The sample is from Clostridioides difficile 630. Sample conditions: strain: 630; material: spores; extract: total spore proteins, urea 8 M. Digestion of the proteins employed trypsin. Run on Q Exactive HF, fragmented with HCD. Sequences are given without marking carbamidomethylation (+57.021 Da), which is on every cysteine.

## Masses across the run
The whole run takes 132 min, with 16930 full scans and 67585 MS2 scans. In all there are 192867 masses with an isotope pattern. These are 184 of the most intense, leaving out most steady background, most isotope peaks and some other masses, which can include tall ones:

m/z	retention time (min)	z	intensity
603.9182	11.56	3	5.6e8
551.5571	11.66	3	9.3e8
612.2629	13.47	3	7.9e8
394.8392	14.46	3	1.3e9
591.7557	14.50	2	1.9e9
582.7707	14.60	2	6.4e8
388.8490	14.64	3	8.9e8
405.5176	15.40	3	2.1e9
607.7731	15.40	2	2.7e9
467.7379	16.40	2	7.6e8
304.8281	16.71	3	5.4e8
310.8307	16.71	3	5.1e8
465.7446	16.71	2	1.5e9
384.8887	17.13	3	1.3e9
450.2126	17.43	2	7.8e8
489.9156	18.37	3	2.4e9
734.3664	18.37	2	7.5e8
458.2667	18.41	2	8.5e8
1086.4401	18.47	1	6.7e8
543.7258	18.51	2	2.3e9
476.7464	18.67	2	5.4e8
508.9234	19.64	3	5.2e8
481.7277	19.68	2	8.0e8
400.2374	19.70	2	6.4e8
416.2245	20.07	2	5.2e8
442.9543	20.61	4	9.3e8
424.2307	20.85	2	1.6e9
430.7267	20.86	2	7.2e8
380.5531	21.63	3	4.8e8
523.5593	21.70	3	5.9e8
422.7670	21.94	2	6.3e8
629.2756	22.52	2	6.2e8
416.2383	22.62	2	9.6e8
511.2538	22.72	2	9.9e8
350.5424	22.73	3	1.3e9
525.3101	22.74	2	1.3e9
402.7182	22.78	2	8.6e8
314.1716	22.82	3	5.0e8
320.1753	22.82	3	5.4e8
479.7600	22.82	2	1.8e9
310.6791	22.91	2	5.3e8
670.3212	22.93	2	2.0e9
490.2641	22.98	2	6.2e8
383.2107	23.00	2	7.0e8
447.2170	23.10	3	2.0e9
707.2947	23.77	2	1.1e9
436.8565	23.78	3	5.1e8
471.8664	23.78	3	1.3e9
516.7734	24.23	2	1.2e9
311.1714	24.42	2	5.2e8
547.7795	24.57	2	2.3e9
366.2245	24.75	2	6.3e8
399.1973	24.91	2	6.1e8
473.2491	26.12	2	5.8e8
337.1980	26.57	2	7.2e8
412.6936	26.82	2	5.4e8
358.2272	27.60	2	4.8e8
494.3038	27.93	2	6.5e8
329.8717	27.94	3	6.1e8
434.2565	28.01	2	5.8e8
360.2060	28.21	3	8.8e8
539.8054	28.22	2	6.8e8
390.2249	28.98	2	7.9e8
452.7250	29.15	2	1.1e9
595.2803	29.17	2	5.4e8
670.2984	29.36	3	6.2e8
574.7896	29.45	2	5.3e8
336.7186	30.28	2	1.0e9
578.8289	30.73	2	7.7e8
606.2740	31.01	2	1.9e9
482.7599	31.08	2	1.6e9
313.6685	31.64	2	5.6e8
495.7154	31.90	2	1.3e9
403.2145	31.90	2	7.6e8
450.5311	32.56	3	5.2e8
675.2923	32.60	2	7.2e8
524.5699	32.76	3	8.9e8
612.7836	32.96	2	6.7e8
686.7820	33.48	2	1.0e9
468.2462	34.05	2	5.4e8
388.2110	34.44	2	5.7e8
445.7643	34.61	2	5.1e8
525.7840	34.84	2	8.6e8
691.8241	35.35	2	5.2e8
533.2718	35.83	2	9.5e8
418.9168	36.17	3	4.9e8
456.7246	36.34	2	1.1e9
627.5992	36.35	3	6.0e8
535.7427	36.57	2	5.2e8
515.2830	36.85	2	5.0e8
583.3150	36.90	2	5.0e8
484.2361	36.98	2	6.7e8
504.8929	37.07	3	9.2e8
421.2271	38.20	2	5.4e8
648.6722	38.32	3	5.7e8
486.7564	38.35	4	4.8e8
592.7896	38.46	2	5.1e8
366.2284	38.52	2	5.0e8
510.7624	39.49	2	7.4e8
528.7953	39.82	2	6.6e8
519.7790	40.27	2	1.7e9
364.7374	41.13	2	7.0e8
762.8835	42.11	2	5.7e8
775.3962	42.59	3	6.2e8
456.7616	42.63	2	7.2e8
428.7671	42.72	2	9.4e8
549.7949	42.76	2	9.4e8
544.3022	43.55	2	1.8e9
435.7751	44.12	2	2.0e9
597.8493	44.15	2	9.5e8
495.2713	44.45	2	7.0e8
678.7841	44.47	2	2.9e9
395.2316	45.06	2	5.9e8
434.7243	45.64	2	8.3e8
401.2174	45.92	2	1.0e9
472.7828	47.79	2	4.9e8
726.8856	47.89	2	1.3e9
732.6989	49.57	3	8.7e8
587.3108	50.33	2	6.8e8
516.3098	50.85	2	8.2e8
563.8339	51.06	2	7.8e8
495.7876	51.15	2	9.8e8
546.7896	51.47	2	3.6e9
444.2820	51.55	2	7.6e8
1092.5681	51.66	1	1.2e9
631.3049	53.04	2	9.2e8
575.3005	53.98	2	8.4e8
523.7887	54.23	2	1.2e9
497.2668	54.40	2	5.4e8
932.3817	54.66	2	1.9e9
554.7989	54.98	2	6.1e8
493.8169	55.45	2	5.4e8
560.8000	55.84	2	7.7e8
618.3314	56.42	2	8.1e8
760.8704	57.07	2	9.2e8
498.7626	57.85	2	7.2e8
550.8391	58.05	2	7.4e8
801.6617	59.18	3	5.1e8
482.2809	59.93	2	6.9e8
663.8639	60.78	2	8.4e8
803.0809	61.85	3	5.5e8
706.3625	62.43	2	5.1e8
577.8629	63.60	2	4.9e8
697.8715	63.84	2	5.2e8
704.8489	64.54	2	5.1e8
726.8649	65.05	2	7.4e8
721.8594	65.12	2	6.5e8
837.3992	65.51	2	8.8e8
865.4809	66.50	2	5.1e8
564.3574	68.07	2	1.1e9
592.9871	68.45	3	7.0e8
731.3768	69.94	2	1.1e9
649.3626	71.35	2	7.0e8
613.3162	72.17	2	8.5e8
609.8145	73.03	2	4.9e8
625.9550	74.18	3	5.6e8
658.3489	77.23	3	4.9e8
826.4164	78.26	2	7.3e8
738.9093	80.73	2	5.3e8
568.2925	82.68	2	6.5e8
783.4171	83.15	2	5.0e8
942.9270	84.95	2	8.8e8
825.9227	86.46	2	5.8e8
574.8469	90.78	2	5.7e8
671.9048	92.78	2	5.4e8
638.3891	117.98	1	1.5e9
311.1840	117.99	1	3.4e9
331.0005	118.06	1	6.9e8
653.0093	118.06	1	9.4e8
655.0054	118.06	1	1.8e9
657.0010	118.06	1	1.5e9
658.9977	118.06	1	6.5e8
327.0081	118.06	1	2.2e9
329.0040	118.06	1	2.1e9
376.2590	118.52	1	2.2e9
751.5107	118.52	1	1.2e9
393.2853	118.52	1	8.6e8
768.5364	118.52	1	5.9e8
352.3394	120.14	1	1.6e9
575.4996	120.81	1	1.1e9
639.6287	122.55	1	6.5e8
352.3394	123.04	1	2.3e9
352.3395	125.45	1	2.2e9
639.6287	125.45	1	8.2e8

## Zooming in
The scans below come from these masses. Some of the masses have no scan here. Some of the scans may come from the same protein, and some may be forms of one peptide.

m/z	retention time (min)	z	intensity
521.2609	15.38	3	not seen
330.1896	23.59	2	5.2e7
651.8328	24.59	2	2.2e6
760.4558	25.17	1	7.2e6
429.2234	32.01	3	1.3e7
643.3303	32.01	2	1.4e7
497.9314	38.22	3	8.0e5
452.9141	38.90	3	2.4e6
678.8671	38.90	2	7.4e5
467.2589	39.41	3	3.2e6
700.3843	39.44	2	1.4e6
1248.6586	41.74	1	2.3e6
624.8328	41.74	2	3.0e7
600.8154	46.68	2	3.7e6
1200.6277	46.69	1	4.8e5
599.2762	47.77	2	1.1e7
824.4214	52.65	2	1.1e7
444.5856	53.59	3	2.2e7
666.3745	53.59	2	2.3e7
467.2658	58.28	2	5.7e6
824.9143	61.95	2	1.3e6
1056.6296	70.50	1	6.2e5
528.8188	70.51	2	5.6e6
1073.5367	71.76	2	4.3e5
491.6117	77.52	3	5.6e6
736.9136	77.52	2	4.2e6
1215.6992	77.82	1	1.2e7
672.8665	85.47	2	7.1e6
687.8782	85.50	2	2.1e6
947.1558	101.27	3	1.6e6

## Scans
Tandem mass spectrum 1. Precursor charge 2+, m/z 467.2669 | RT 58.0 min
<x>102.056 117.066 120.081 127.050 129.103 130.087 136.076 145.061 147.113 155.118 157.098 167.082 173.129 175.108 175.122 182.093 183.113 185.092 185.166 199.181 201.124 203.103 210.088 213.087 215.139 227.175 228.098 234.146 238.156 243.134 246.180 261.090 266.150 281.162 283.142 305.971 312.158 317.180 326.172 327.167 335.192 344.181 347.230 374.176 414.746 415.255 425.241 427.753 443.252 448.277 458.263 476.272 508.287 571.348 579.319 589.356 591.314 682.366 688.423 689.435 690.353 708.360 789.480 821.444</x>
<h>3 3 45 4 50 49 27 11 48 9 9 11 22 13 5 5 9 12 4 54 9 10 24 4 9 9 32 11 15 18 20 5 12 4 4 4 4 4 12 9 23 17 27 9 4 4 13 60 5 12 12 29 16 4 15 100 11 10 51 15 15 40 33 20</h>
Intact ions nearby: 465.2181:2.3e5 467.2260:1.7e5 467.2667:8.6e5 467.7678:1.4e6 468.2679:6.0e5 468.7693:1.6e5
Fragment assignments: y1 147.113; y2 234.146; y3 347.230; y4 476.272; y5 589.356; b4 458.263; y1-18 129.103; y1-17 130.087; y5-18 571.348; b3-18 327.167; a3 317.180; IELS internal 443.252; E immonium 102.056
First choice: TDKIELSK
ID confidence: fairly high, 90%

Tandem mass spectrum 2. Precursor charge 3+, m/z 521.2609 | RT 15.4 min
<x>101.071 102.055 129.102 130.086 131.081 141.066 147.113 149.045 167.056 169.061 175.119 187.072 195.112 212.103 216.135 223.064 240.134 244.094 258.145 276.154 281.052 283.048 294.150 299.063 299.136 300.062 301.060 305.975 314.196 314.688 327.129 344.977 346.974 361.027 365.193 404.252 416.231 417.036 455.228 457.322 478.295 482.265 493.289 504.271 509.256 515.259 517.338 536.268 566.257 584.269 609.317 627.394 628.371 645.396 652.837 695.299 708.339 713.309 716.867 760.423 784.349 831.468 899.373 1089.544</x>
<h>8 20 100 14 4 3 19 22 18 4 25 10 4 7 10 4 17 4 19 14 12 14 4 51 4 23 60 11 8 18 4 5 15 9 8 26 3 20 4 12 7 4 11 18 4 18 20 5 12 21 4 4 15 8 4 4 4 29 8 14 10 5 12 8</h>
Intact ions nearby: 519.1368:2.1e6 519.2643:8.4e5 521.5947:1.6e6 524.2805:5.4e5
Fragment assignments: y1 147.113; y2 276.154; y3 404.252; y4 517.338; y5 645.396; y6 760.423; y7 831.468; y7^2 416.231; y9 1089.544; y10^2 609.317; y11^2 652.837; y13^2 716.867; b2 187.072; b13^2 708.339; y1-18 129.102; y1-17 130.086; y2-18 258.145; y5-18 627.394; y5-17 628.371; y5-18^2 314.196; y5-17^2 314.688; y9-18^2 536.268; b2-18 169.061; b4-18 327.129; b5-18 455.228; b6-18 584.269; b7-18 713.309; b8-18 784.349; b9-18 899.373; a1 102.055; parent-18^3 515.259; Q immonium 101.071
First choice: EGASKEEADQIKEK
ID confidence: high, 99%

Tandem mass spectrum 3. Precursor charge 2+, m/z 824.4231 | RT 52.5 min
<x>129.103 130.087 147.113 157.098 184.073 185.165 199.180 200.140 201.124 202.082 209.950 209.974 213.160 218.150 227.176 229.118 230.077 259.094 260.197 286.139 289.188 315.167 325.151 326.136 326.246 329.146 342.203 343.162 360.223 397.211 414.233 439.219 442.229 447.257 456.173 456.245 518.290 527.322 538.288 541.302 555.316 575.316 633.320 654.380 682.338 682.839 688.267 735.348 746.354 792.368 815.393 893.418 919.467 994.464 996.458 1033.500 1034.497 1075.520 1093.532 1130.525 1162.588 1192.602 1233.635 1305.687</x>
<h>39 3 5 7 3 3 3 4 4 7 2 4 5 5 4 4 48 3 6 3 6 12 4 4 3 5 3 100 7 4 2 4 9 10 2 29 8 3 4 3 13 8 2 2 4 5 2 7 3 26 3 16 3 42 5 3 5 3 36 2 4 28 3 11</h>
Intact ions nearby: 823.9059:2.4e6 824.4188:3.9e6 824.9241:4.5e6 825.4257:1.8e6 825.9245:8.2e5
Fragment assignments: y1 147.113; y2 218.150; y3 289.188; y4 360.223; y5 447.257; y6 518.290; y7 575.316; y8 735.348; y9 792.368; y10 893.418; y11 994.464; y12 1093.532; y13 1192.602; y14 1305.687; b2 230.077; b3 343.162; b4 456.245; b5 555.316; b6 654.380; y1-18 129.103; y1-17 130.087; y2-18 200.140; y2-17 201.124; y12-18 1075.520; b3-18 325.151; b3-17 326.136; b4-17 439.219; b5-17 538.288; a2 202.082; a3 315.167; a5 527.322; IV-28 internal 185.165; II-28 internal 199.180; IV internal 213.160; II internal 227.176; DI internal 229.118; IIV internal 326.246; DII internal 342.203
First choice: NDIIVVTTGCGASAAAK
ID confidence: high, 99%

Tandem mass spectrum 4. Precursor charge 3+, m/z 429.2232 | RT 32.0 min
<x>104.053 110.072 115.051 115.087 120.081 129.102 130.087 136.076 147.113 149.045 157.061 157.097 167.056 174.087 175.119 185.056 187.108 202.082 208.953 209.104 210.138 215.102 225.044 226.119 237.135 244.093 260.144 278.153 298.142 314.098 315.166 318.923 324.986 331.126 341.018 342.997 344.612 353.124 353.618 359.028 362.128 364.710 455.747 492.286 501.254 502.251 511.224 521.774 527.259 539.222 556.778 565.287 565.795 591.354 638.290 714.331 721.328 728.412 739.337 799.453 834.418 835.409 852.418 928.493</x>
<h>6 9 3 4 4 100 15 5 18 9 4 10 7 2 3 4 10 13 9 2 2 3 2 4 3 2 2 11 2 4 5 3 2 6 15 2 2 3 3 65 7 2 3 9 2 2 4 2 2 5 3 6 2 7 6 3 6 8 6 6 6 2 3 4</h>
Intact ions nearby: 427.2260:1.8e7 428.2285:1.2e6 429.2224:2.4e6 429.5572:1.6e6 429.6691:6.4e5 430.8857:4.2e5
Fragment assignments: y1 147.113; y2 278.153; y4 492.286; y5 591.354; y6 728.412; y6^2 364.710; y7 799.453; y8 928.493; y9^2 521.774; y10^2 565.287; b2 157.097; y1-17 130.087; y2-18 260.144; y8-18^2 455.747; y10-17^2 556.778; b3-18 226.119; a2 129.102; SN-28 internal 174.087; VS internal 187.108; SN internal 202.082; AH internal 209.104; HV internal 237.135; NE internal 244.093; SNE internal 331.126; M immonium 104.053; H immonium 110.072
First choice: GVSNEAHVTIMK
ID confidence: high, 99%

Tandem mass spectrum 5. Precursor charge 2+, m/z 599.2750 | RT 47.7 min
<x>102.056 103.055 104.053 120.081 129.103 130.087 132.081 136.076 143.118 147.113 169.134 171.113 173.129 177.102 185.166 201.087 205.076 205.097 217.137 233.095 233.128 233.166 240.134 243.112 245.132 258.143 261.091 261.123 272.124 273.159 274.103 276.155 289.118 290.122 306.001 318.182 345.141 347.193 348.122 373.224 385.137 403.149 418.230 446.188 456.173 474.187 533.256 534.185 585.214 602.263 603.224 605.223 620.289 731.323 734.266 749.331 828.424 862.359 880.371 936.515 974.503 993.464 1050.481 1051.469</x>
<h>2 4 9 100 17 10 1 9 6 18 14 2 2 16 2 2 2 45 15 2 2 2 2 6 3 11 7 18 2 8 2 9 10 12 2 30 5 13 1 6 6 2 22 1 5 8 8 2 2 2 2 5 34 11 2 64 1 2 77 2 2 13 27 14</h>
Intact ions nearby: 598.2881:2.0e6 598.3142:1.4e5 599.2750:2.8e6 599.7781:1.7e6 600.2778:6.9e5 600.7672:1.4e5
Fragment assignments: y1 147.113; y2 276.155; y3 347.193; y4 418.230; y5 533.256; y6 620.289; y7 749.331; y8 880.371; y9 993.464; y10 1050.481; b2 205.097; b3 318.182; y1-18 129.103; y1-17 130.087; y2-18 258.143; y7-18 731.323; y8-18 862.359; a2 177.102; GL-28 internal 143.118; GL internal 171.113; AE internal 201.087; LM-28 internal 217.137; ME-28 internal 233.095; LM internal 245.132; ME internal 261.091; AAE internal 272.124; SDA internal 274.103; SDAA internal 345.141; MES internal 348.122; ESDA internal 403.149; E immonium 102.056; M immonium 104.053; F immonium 120.081
First choice: FGLMESDAAEK
ID confidence: high, 99%

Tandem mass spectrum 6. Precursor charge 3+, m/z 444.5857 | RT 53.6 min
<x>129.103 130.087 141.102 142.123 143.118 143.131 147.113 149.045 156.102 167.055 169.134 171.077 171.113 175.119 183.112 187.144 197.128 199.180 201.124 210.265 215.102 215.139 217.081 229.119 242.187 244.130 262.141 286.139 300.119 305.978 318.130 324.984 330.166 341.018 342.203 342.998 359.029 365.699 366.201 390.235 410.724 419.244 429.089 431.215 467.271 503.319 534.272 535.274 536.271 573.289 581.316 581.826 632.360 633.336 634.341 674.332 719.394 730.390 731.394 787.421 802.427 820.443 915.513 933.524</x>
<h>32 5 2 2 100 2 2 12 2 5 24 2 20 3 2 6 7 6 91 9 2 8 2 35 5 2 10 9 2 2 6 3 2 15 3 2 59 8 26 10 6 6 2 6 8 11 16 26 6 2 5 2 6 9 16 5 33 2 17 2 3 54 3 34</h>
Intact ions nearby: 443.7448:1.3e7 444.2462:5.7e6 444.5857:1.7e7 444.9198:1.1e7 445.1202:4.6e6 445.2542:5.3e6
Fragment assignments: y1 147.113; y2 262.141; y3 390.235; y4 503.319; y5 632.360; y6 719.394; y7 820.443; y7^2 410.724; y8 933.524; y8^2 467.271; y10^2 581.316; b2 171.113; b3 286.139; y1-18 129.103; y1-17 130.087; y2-18 244.130; y7-18 802.427; y8-18 915.513; a2 143.118; TSE-18 internal 300.119; TSE internal 318.130; SEL internal 330.166; DIL internal 342.203; LTSE internal 431.215
First choice: AVDILTSELKDK
ID confidence: high, 99%
Looks chimeric with: GVPVDMLR/2 at m/z 443.74, with y1 175.119; y3 419.244; y4 534.272; y5 633.336; y6 730.390

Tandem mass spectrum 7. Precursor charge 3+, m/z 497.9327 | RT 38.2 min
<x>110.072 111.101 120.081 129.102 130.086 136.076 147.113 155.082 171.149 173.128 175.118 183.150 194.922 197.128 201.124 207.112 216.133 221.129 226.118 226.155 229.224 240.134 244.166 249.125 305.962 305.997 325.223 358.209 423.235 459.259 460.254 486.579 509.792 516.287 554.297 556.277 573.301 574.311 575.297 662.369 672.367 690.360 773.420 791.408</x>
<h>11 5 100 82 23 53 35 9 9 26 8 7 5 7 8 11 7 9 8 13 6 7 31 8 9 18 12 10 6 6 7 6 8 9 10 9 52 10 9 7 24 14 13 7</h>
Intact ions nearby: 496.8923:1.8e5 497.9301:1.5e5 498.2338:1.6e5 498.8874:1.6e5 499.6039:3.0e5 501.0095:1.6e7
Fragment assignments: y1 147.113; y2 244.166; y3 358.209; y4 459.259; y5 573.301; y6 672.367; y7 773.420; y11^2 575.297; b9^2 460.254; y1-18 129.102; y1-17 130.086; y2-18 226.155; y4-18^2 221.129; y5-17 556.277; b2-18 226.118; b6-18 554.297; a2 216.133; TV-28 internal 173.128; TV internal 201.124; TF internal 249.125; F immonium 120.081
First choice: DKVGATFTVNTNPK
ID confidence: high, 99%

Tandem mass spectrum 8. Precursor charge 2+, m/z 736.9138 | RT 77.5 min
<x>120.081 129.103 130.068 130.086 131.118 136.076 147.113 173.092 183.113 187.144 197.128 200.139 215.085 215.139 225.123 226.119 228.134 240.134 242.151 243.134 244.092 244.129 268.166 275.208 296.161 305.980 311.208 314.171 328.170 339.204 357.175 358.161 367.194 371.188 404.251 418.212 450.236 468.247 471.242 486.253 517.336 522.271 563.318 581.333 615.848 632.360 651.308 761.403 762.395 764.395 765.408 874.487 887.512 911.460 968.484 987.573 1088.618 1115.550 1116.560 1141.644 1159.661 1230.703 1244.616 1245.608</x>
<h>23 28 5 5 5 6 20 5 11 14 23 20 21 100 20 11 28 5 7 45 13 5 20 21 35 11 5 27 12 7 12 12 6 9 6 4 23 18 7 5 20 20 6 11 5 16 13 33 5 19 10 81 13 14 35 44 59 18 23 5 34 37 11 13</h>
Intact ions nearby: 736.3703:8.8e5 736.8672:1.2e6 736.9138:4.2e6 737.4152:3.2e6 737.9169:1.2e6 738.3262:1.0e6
Fragment assignments: y1 147.113; y2 275.208; y3 404.251; y4 517.336; y5 632.360; y6 761.403; y7 874.487; y8 987.573; y9 1088.618; y10 1159.661; y11 1230.703; y11^2 615.848; b2 243.134; b3 314.171; b5 486.253; y1-18 129.103; y1-17 130.086; y10-18 1141.644; b2-18 225.123; b3-18 296.161; b4-18 367.194; b5-18 468.247; b6-18 581.333; a2 215.139; AT internal 173.092; AAT-18 internal 226.119; AAT internal 244.129; IED internal 358.161; IIED internal 471.242
First choice: ELAATIIEDIEKK
ID confidence: high, 99%

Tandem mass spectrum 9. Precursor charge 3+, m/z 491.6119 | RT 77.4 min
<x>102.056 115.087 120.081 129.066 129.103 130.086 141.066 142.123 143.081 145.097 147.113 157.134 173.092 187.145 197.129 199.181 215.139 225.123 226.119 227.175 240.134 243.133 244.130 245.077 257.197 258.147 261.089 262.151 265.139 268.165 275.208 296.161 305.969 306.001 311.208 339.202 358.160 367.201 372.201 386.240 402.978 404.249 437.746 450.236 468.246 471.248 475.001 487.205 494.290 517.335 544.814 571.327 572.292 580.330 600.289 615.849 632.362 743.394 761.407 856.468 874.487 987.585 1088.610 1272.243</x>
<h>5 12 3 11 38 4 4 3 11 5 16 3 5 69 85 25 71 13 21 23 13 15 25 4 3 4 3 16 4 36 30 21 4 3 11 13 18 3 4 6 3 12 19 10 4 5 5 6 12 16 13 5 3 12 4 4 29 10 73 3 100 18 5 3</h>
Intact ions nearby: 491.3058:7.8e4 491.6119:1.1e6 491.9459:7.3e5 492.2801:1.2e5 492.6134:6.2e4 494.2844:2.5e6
Same neutral mass as scan 8, at another charge and at about the same time. The peaks in common include that scan's y3, y4, y5, y6, y7, y8, y9 and y11^2.
Fragment assignments: y1 147.113; y2 275.208; y3 404.249; y4 517.335; y5 632.362; y6 761.407; y7 874.487; y7^2 437.746; y8 987.585; y8^2 494.290; y9 1088.610; y9^2 544.814; y10^2 580.330; y11^2 615.849; b2 243.133; y1-18 129.103; y1-17 130.086; y2-18 257.197; y3-18 386.240; y6-18 743.394; y6-18^2 372.201; y7-18 856.468; y10-18^2 571.327; b2-18 225.123; b3-18 296.161; b4-18 367.201; b5-18 468.246; a1 102.056; a2 215.139; AA-28 internal 115.087; AA internal 143.081; AT-28 internal 145.097; AT internal 173.092; II-28 internal 199.181; AAT-18 internal 226.119; II internal 227.175; EK-18 internal 240.134; AAT internal 244.130; ED internal 245.077; EK internal 258.147; IED internal 358.160; IIED internal 471.248; EDIE internal 487.205
First choice: ELAATIIEDIEKK
ID confidence: high, 99%

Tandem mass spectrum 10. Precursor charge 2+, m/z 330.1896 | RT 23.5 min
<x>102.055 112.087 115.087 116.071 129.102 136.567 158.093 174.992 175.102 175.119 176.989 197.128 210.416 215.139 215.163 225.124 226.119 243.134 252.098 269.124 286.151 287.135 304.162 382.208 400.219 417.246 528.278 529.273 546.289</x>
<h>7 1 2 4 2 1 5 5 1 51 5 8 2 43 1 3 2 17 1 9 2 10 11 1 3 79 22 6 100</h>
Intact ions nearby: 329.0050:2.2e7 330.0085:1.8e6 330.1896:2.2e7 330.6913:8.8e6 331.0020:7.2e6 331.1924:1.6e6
Fragment assignments: y5 417.246; y6 546.289; b2 243.134; y1-18 129.102; y5-17 400.219; y6-18 528.278; b2-18 225.124; a2 215.139; E immonium 102.055
First choice: LEAAGAK
ID confidence: low, 40%

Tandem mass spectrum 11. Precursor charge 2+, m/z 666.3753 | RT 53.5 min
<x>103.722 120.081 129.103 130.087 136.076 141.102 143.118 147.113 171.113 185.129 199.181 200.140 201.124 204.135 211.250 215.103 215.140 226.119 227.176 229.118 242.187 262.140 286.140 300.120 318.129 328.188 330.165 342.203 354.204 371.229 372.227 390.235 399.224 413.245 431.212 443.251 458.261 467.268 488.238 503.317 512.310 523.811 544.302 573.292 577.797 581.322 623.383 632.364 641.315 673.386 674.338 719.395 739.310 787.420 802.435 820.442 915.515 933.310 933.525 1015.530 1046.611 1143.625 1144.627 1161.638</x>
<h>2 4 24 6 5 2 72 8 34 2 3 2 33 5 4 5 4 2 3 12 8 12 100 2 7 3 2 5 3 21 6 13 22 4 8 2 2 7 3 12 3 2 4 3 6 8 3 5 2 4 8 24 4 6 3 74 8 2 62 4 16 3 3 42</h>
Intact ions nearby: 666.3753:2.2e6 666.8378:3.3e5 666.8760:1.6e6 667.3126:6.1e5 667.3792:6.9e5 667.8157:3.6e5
Same neutral mass as scan 6, in a different charge state and at about the same time. Recurring here: scan 6's y3, y4, y5, y6, y7, y8, y8^2 and y10^2.
Fragment assignments: y1 147.113; y2 262.140; y3 390.235; y4 503.317; y5 632.364; y6 719.395; y7 820.442; y8 933.525; y8^2 467.268; y9 1046.611; y9^2 523.811; y10 1161.638; y10^2 581.322; b2 171.113; b3 286.140; b4 399.224; b5 512.310; y1-18 129.103; y1-17 130.087; y3-18 372.227; y7-18 802.435; y8-18 915.515; y8-18^2 458.261; y10-18 1143.625; a2 143.118; a4 371.229; IL-28 internal 199.181; DI-28 internal 201.124; VD internal 215.103; LT internal 215.140; IL internal 227.176; DI internal 229.118; LK internal 242.187; TSE-18 internal 300.120; TSE internal 318.129; VDI internal 328.188; SEL internal 330.165; DIL internal 342.203; LTSE internal 431.212; DILT internal 443.251; y10-18 isotope 1144.627
First choice: AVDILTSELKDK
ID confidence: high, 99%

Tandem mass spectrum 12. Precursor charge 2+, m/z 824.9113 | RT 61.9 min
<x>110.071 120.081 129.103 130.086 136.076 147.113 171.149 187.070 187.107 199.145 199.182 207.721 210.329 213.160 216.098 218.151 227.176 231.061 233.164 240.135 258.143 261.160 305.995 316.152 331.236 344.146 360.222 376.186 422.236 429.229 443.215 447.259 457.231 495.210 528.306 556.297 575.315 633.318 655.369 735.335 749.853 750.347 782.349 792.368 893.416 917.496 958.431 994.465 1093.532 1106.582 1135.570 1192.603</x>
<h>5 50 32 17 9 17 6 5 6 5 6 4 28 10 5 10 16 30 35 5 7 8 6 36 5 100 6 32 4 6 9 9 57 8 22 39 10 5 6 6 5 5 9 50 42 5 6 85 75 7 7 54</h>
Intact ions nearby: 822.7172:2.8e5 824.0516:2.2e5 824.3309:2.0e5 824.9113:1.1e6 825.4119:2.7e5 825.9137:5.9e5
Compared with scan 3, this peptide measures about 0.98 Da heavier. Recurring here: that scan's y4, y5, y7, y9, y10, y11, y12 and y13. Shifted by that mass: scan 3's b2 to 231.061, b3 to 344.146, b4 to 457.231, b5 to 556.297, b6 to 655.369.
Fragment assignments: y1 147.113; y2 218.151; y4 360.222; y5 447.259; y7 575.315; y9 792.368; y10 893.416; y11 994.465; y12 1093.532; y13 1192.603; b2 231.061; b3 344.146; b4 457.231; b5 556.297; b6 655.369; y1-18 129.103; y1-17 130.086; a3 316.152; a5 528.306; VV-28 internal 171.149; VV internal 199.145; II-28 internal 199.182; IV internal 213.160; GAS internal 216.098; II internal 227.176
First choice: N[Deamidated]DIIVVTTGCGASAAAK
ID confidence: high, 98%

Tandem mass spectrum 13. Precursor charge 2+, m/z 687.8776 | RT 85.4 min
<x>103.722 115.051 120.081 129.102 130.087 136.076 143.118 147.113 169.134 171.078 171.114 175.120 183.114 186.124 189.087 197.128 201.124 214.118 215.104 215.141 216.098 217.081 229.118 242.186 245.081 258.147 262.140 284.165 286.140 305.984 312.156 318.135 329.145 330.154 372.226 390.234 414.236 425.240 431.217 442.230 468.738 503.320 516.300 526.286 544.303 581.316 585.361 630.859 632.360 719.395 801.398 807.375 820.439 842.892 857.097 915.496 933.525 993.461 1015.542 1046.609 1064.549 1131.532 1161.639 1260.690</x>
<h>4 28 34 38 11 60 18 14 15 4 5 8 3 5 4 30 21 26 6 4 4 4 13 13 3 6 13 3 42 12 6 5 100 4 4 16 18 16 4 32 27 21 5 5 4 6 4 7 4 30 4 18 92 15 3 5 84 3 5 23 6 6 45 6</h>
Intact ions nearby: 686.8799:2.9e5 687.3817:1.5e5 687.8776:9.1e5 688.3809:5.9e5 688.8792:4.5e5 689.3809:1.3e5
Against scan 11, this peptide measures about 43.00 Da heavier. The peaks in common include scan 11's y4, y5, y6, y7, y8, y9, y10 and y10^2. Shifted by that mass: scan 11's b2 to 214.118, b3 to 329.145, b4 to 442.230.
Fragment assignments: y1 147.113; y2 262.140; y3 390.234; y4 503.320; y5 632.360; y6 719.395; y7 820.439; y8 933.525; y9 1046.609; y10 1161.639; y10^2 581.316; y11 1260.690; y11^2 630.859; b1 115.051; b2 214.118; b3 329.145; b4 442.230; y1-18 129.102; y1-17 130.087; y3-18 372.226; a2 186.124; a4 414.236; TS-18 internal 171.078; TS internal 189.087; LT-18 internal 197.128; DI-28 internal 201.124; VD internal 215.104; LT internal 215.141; SE internal 217.081; DI internal 229.118; LK internal 242.186; LTSE internal 431.217
First choice: [Carbamyl]-AVDILTSELKDK
ID confidence: fairly high, 85%

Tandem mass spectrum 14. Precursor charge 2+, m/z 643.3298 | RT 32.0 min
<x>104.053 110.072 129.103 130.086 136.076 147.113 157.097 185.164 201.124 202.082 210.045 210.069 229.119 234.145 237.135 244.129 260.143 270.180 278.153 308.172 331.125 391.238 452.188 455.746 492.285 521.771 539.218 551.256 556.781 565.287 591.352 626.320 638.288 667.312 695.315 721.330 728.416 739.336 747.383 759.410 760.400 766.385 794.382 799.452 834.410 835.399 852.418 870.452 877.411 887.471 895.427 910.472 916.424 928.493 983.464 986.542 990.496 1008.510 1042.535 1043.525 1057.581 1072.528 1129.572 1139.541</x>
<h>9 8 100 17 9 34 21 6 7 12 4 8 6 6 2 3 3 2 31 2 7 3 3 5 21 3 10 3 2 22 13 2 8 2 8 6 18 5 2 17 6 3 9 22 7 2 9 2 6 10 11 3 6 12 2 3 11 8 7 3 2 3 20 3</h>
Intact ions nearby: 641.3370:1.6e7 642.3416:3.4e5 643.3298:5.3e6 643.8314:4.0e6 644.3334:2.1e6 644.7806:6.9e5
The same neutral mass as scan 4, at another charge and at about the same time. The peaks in common include that scan's y2, y4, y5, y6, y7, y8, y9^2 and y10^2.
Fragment assignments: y1 147.113; y2 278.153; y3 391.238; y4 492.285; y5 591.352; y6 728.416; y7 799.452; y8 928.493; y9 1042.535; y9^2 521.771; y10 1129.572; y10^2 565.287; b2 157.097; b3 244.129; b7 695.315; b8 794.382; b9 895.427; b10 1008.510; y1-17 130.086; y2-18 260.143; y8-18^2 455.746; b9-18 877.411; b10-18 990.496; a2 129.103; a7 667.312; a8 766.385; VT internal 201.124; SN internal 202.082; HV internal 237.135; AHV internal 308.172; SNE internal 331.125; NEAH internal 452.188; M immonium 104.053; H immonium 110.072
First choice: GVSNEAHVTIMK
ID confidence: high, 99%

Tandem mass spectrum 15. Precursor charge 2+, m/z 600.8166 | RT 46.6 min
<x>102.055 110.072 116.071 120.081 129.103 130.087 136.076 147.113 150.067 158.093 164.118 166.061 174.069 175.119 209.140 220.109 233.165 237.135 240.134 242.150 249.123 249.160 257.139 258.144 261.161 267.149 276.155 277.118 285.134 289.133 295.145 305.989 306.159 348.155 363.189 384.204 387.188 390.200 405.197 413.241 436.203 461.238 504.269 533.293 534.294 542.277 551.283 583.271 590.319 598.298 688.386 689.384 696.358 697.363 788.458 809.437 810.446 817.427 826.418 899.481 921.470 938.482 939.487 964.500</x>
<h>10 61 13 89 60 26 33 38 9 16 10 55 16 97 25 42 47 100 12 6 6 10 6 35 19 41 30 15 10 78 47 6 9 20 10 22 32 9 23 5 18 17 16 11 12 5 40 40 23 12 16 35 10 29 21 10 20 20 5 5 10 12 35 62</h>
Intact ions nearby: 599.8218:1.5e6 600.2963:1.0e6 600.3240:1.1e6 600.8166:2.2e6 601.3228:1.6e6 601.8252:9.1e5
Fragment assignments: y1 147.113; y2 276.155; y3 405.197; y4 504.269; y6 688.386; y7 817.427; y8 964.500; y9^2 551.283; b2 237.135; b3 384.204; b6 697.363; y1-18 129.103; y1-17 130.087; y2-18 258.144; y3-18 387.188; y9-18^2 542.277; a2 209.140; FEA internal 348.155; EALV internal 413.241; FEAL internal 461.238; E immonium 102.055; H immonium 110.072; F immonium 120.081
First choice: VHFEALVEEK
ID confidence: high, 99%
Looks chimeric with: LFELYKEEK/2 at m/z 599.82, with b2 261.161; b3 390.200; y4 533.293; y5 696.358; y6 809.437; y7 938.482

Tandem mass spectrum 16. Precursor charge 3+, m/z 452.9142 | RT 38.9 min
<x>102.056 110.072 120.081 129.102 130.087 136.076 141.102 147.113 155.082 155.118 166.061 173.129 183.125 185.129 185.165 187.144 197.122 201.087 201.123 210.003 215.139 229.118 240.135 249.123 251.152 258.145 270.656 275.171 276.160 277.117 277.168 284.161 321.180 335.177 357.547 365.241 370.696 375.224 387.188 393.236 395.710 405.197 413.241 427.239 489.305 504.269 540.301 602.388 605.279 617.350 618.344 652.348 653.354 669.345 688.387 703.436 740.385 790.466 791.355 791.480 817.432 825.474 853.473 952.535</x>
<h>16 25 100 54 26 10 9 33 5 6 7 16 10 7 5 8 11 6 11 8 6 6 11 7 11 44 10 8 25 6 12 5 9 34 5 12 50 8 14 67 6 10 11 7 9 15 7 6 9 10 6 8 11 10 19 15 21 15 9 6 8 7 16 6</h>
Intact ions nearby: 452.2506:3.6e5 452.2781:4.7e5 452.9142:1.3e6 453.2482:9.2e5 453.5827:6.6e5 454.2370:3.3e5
Against scan 15, the neutral mass is about 156.10 Da heavier. Shared peaks include scan 15's y1, y3, y4, y6 and y7. Moved by the same mass: that scan's b2 to 393.236 (b3 here), b3 to 540.301 (b4 here), b6 to 853.473 (b7 here).
Fragment assignments: y1 147.113; y3 405.197; y4 504.269; y5 617.350; y6 688.387; y7 817.432; b3 393.236; b3^2 197.122; b4 540.301; b4^2 270.656; b5 669.345; b5^2 335.177; b6 740.385; b6^2 370.696; b7 853.473; b7^2 427.239; b8 952.535; y1-18 129.102; y1-17 130.087; y2-18 258.145; y3-18 387.188; b2-17^2 120.081; b3-18 375.224; a3 365.241; a7 825.474; AL internal 185.129; EA internal 201.087; VE-28 internal 201.123; VE internal 229.118; FE-28 internal 249.123; FE internal 277.117; EALV internal 413.241; E immonium 102.056; H immonium 110.072
First choice: RVHFEALVEEK
ID confidence: high, 99%

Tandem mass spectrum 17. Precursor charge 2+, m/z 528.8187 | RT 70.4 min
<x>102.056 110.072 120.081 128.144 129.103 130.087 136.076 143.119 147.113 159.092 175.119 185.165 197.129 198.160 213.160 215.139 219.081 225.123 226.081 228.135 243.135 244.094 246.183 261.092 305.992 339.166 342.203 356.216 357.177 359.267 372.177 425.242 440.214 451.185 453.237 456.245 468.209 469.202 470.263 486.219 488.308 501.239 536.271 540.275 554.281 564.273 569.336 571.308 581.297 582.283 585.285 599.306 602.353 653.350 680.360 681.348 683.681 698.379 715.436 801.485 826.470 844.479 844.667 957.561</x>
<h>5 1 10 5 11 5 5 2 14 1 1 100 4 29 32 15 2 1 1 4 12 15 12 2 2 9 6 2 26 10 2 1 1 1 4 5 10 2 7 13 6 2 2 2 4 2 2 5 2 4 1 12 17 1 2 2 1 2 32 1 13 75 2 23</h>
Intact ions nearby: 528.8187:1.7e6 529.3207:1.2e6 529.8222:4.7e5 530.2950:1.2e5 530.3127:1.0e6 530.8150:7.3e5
Fragment assignments: y1 147.113; y2 246.183; y3 359.267; y4 488.308; y5 602.353; y6 715.436; y7 844.479; y8 957.561; b2 213.160; b3 342.203; b5 569.336; b6 698.379; y1-18 129.103; y1-17 130.087; y7-18 826.470; b6-18 680.360; b6-17 681.348; a2 185.165; LE-28 internal 215.139; LE-18 internal 225.123; NE-18 internal 226.081; LN internal 228.135; LE internal 243.135; NE internal 244.094; ELN-18 internal 339.166; LEL internal 356.216; ELN internal 357.177; NELV internal 456.245; LELN internal 470.263; ELNE internal 486.219; E immonium 102.056
First choice: VLELNELVK
ID confidence: high, 99%

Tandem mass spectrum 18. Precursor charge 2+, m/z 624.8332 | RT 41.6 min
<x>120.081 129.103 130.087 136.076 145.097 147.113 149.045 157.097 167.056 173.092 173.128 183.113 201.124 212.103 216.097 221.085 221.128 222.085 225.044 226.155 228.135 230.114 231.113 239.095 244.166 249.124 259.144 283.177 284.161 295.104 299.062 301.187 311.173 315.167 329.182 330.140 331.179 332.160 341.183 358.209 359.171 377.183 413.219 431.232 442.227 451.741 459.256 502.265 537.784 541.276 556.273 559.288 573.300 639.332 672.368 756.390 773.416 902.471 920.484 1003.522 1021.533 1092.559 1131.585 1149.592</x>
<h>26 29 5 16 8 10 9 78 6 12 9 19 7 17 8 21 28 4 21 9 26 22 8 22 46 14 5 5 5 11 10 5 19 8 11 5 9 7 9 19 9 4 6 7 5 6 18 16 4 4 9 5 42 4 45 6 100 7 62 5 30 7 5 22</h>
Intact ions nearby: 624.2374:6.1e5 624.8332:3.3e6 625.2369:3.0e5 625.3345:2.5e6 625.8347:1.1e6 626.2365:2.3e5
Compared with scan 7, this peptide measures about 243.12 Da lighter. The peaks in common include that scan's y1, y2, y3, y4, y5, y6 and y7.
Fragment assignments: y1 147.113; y2 244.166; y3 358.209; y4 459.256; y5 573.300; y6 672.368; y7 773.416; y8 920.484; y9 1021.533; y11 1149.592; b2 157.097; b3 228.135; b4 329.182; y1-17 130.087; y2-18 226.155; y3-17 341.183; y4-17 442.227; y5-17 556.273; y7-17 756.390; y8-18 902.471; y8-18^2 451.741; y9-18 1003.522; y9-18^2 502.265; y10-18^2 537.784; y11-18 1131.585; b4-18 311.173; b6-18 559.288; a2 129.103; a4 301.187; AT-28 internal 145.097; AT internal 173.092; TV-28 internal 173.128; TV-18 internal 183.113; TV internal 201.124; NP internal 212.103; NT internal 216.097; TF-28 internal 221.128; GAT internal 230.114; TF-18 internal 231.113; TF internal 249.124; TVN internal 315.167; NTN internal 330.140; GATF internal 377.183; F immonium 120.081
First choice: VGATFTVNTNPK
ID confidence: high, 99%

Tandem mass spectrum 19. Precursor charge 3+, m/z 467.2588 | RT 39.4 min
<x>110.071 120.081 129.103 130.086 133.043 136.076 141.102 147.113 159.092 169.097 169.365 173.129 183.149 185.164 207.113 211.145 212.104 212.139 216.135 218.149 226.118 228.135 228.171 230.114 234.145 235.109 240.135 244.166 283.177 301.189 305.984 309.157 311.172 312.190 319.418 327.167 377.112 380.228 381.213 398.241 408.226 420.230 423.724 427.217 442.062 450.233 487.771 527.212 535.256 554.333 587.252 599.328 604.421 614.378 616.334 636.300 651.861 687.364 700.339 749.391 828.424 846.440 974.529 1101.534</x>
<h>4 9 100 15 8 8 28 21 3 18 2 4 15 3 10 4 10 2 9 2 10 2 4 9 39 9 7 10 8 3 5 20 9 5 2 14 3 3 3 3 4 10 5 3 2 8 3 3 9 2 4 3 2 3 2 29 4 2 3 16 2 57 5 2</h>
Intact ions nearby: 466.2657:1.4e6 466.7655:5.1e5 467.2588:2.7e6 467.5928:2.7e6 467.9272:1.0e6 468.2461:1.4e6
Fragment assignments: y1 147.113; y3 420.230; y4 535.256; y5 636.300; y6 749.391; y7 846.440; y7^2 423.724; y8 974.529; y8^2 487.771; y11^2 616.334; y12^2 651.861; b2 169.097; b3 226.118; b4 327.167; b6 554.333; y1-18 129.103; y1-17 130.086; y7-18 828.424; b4-18 309.157; b5-18 408.226; a2 141.102; PL-28 internal 183.149; PL internal 211.145; AGT-18 internal 212.104; VK internal 228.171; AGT internal 230.114; PLT internal 312.190; TDC internal 377.112; PLTD internal 427.217; PLTDC internal 587.252; PLTDCL internal 700.339; C(cam) immonium 133.043
First choice: PAGTVKPLTDCLK
ID confidence: high, 99%

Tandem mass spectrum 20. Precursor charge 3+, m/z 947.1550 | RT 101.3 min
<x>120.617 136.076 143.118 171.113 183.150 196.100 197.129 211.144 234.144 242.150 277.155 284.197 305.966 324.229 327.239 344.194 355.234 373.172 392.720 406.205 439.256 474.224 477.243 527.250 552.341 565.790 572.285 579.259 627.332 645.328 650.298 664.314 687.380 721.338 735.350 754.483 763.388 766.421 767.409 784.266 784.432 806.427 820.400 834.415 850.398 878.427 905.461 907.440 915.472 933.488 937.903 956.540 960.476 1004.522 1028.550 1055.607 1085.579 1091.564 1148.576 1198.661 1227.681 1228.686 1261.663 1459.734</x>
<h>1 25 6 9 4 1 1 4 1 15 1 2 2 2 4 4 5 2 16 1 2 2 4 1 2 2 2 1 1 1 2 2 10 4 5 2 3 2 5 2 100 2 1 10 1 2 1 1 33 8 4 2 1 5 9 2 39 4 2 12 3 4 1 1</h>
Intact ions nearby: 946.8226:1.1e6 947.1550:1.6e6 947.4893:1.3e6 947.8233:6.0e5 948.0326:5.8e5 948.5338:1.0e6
Fragment assignments: y4 406.205; y5 477.243; y7 687.380; y7^2 344.194; y8 784.432; y8^2 392.720; y9 915.472; y10 1028.550; y11 1085.579; y12 1198.661; b2 171.113; b3 242.150; b4 355.234; b6 572.285; b7 735.350; b8 834.415; b9 933.488; b10 1004.522; b11 1091.564; b12 1148.576; b13 1261.663; y8-18 766.421; y8-17 767.409; b15-18 1459.734; a2 143.118; a4 327.239; a8 806.427; PI-28 internal 183.150; PI internal 211.144; YL internal 277.155; VAI internal 284.197; SGID internal 373.172; Y immonium 136.076
First choice: AVAIGCYVVASGIDTYLGIMPPIAGSSR as its M+1 isotope
ID confidence: high, 99%

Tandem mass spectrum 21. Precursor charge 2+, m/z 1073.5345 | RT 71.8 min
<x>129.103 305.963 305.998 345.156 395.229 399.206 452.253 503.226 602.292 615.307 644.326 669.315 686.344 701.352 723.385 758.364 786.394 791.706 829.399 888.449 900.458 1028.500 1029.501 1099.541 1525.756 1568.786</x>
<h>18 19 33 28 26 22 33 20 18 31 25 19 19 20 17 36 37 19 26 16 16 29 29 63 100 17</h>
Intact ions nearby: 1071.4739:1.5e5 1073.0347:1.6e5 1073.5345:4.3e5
Fragment assignments: y6 644.326; y7 701.352; y8 758.364; y9 829.399; y10 900.458; y12 1028.500; y13 1099.541; y17 1525.756; y1-18 129.103; b7-18 602.292; APVM internal 399.206; y12 isotope 1029.501
First choice: FGVSASAPVMVAGAAAGGPAAEEK as its M+1 isotope
ID confidence: fairly high, 90%

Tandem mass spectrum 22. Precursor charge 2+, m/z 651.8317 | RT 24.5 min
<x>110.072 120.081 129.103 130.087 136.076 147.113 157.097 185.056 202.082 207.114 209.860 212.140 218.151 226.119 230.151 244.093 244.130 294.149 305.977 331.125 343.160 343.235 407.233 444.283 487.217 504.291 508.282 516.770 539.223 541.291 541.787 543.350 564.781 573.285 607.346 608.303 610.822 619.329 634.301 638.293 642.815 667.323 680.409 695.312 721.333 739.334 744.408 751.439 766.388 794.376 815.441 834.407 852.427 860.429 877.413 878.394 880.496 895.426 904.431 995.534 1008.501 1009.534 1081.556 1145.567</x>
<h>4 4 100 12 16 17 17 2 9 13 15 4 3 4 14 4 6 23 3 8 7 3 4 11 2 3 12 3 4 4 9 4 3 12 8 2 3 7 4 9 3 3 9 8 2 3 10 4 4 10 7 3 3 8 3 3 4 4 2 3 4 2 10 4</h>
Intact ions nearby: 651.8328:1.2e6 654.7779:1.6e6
Fragment assignments: y1 147.113; y2 294.149; y3 407.233; y4 508.282; y5 607.346; y6 744.408; y7 815.441; y10 1145.567; y10^2 573.285; b2 157.097; b3 244.130; b5 487.217; b7 695.312; b8 794.376; b9 895.426; b10 1008.501; y1-17 130.087; y2-64 230.151; y3-64 343.235; y4-64 444.283; y5-64 543.350; y6-64 680.409; y8-64 880.496; y10-17^2 564.781; b3-18 226.119; b9-18 877.413; b9-17 878.394; a2 129.103; a8 766.388; parent-64^2 619.329; parent-17^2 642.815; SN internal 202.082; NE internal 244.093; SNE internal 331.125; H immonium 110.072
First choice: GVSNEAHVTIM[Oxidation]K as its M+1 isotope
ID confidence: high, 99%

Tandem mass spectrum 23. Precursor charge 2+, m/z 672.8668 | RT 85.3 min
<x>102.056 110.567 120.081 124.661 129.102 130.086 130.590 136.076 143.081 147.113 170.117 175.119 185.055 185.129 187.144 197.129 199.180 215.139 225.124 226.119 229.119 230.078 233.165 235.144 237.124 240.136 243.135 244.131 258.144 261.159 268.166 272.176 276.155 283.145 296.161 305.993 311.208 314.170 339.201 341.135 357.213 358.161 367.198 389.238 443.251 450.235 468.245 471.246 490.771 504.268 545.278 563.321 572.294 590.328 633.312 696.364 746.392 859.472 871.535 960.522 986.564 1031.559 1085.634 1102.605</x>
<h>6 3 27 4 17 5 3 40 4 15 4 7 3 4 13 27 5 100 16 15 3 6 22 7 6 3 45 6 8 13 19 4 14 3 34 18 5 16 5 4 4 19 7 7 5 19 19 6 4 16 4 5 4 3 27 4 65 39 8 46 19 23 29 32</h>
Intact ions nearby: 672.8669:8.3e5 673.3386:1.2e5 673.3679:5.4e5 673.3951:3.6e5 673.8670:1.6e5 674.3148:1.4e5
Compared with scan 8, this peptide measures about 128.09 Da lighter. Shared peaks include scan 8's b2, b3 and y1. Shifted by that mass: that scan's y3 to 276.155 (y2 here), y4 to 389.238 (y3 here), y5 to 504.268 (y4 here), y6 to 633.312 (y5 here), y7 to 746.392 (y6 here).
Fragment assignments: y1 147.113; y2 276.155; y3 389.238; y4 504.268; y5 633.312; y6 746.392; y7 859.472; y8 960.522; y9 1031.559; y10 1102.605; b2 243.135; b3 314.170; y1-18 129.102; y1-17 130.086; y2-18 258.144; b2-18 225.124; b3-18 296.161; b4-18 367.198; b5-18 468.245; a1 102.056; a2 215.139; AA internal 143.081; LA internal 185.129; AAT-18 internal 226.119; DI internal 229.119; AAT internal 244.131; LAAT internal 357.213; IED internal 358.161; IIED internal 471.246
First choice: ELAATIIEDIEK
ID confidence: high, 99%

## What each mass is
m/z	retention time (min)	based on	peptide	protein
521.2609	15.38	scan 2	EGASKEEADQIKEK	rplL
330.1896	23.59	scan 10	LEAAGAK (only a guess)	rplL, if the peptide is right
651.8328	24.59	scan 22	GVSNEAHVTIM[Oxidation]K as its M+1 isotope	cooS1
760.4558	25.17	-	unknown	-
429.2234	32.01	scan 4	GVSNEAHVTIMK	cooS1
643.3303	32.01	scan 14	GVSNEAHVTIMK	cooS1
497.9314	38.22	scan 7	DKVGATFTVNTNPK	cooS1
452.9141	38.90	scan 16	RVHFEALVEEK	cooS1
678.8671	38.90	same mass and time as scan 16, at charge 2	RVHFEALVEEK	cooS1
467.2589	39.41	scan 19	PAGTVKPLTDCLK	cooS1
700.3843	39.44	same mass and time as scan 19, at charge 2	PAGTVKPLTDCLK	cooS1
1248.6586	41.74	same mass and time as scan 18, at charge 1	VGATFTVNTNPK	cooS1
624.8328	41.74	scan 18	VGATFTVNTNPK	cooS1
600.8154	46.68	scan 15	VHFEALVEEK	cooS1
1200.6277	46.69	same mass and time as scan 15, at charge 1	VHFEALVEEK	cooS1
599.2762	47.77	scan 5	FGLMESDAAEK	cooS1
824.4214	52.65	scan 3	NDIIVVTTGCGASAAAK	cooS1
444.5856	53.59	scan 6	AVDILTSELKDK	cooS1
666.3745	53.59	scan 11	AVDILTSELKDK	cooS1
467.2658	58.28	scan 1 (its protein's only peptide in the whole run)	TDKIELSK	flgM (rests on one peptide)
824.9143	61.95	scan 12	N[Deamidated]DIIVVTTGCGASAAAK	cooS1
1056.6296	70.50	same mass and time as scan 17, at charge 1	VLELNELVK	rplL
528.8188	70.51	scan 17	VLELNELVK	rplL
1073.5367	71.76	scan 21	FGVSASAPVMVAGAAAGGPAAEEK as its M+1 isotope	rplL
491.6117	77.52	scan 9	ELAATIIEDIEKK	cooS1
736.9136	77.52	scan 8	ELAATIIEDIEKK	cooS1
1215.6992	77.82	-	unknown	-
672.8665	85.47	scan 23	ELAATIIEDIEK	cooS1
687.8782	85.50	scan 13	[Carbamyl]-AVDILTSELKDK	cooS1
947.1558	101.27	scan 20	AVAIGCYVVASGIDTYLGIMPPIAGSSR as its M+1 isotope	cooS1

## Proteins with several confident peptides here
- Scans 2, 17 and 21: 3 peptides of Large ribosomal subunit protein bL12 (rplL, Q18CE7). These scans cover residues 15-23, 29-52 and 97-110 of its 121 residues. Scan 10 may belong here too.
- Scans 3, 4, 5, 6, 7, 8, 9, 11, 12, 13, 14, 15, 16, 18, 19, 20, 22 and 23: 12 peptides of Carbon monoxide dehydrogenase (cooS1, Q189R4). These scans cover residues 422-434, 452-463, 468-495 and 557-632 of its 639 residues.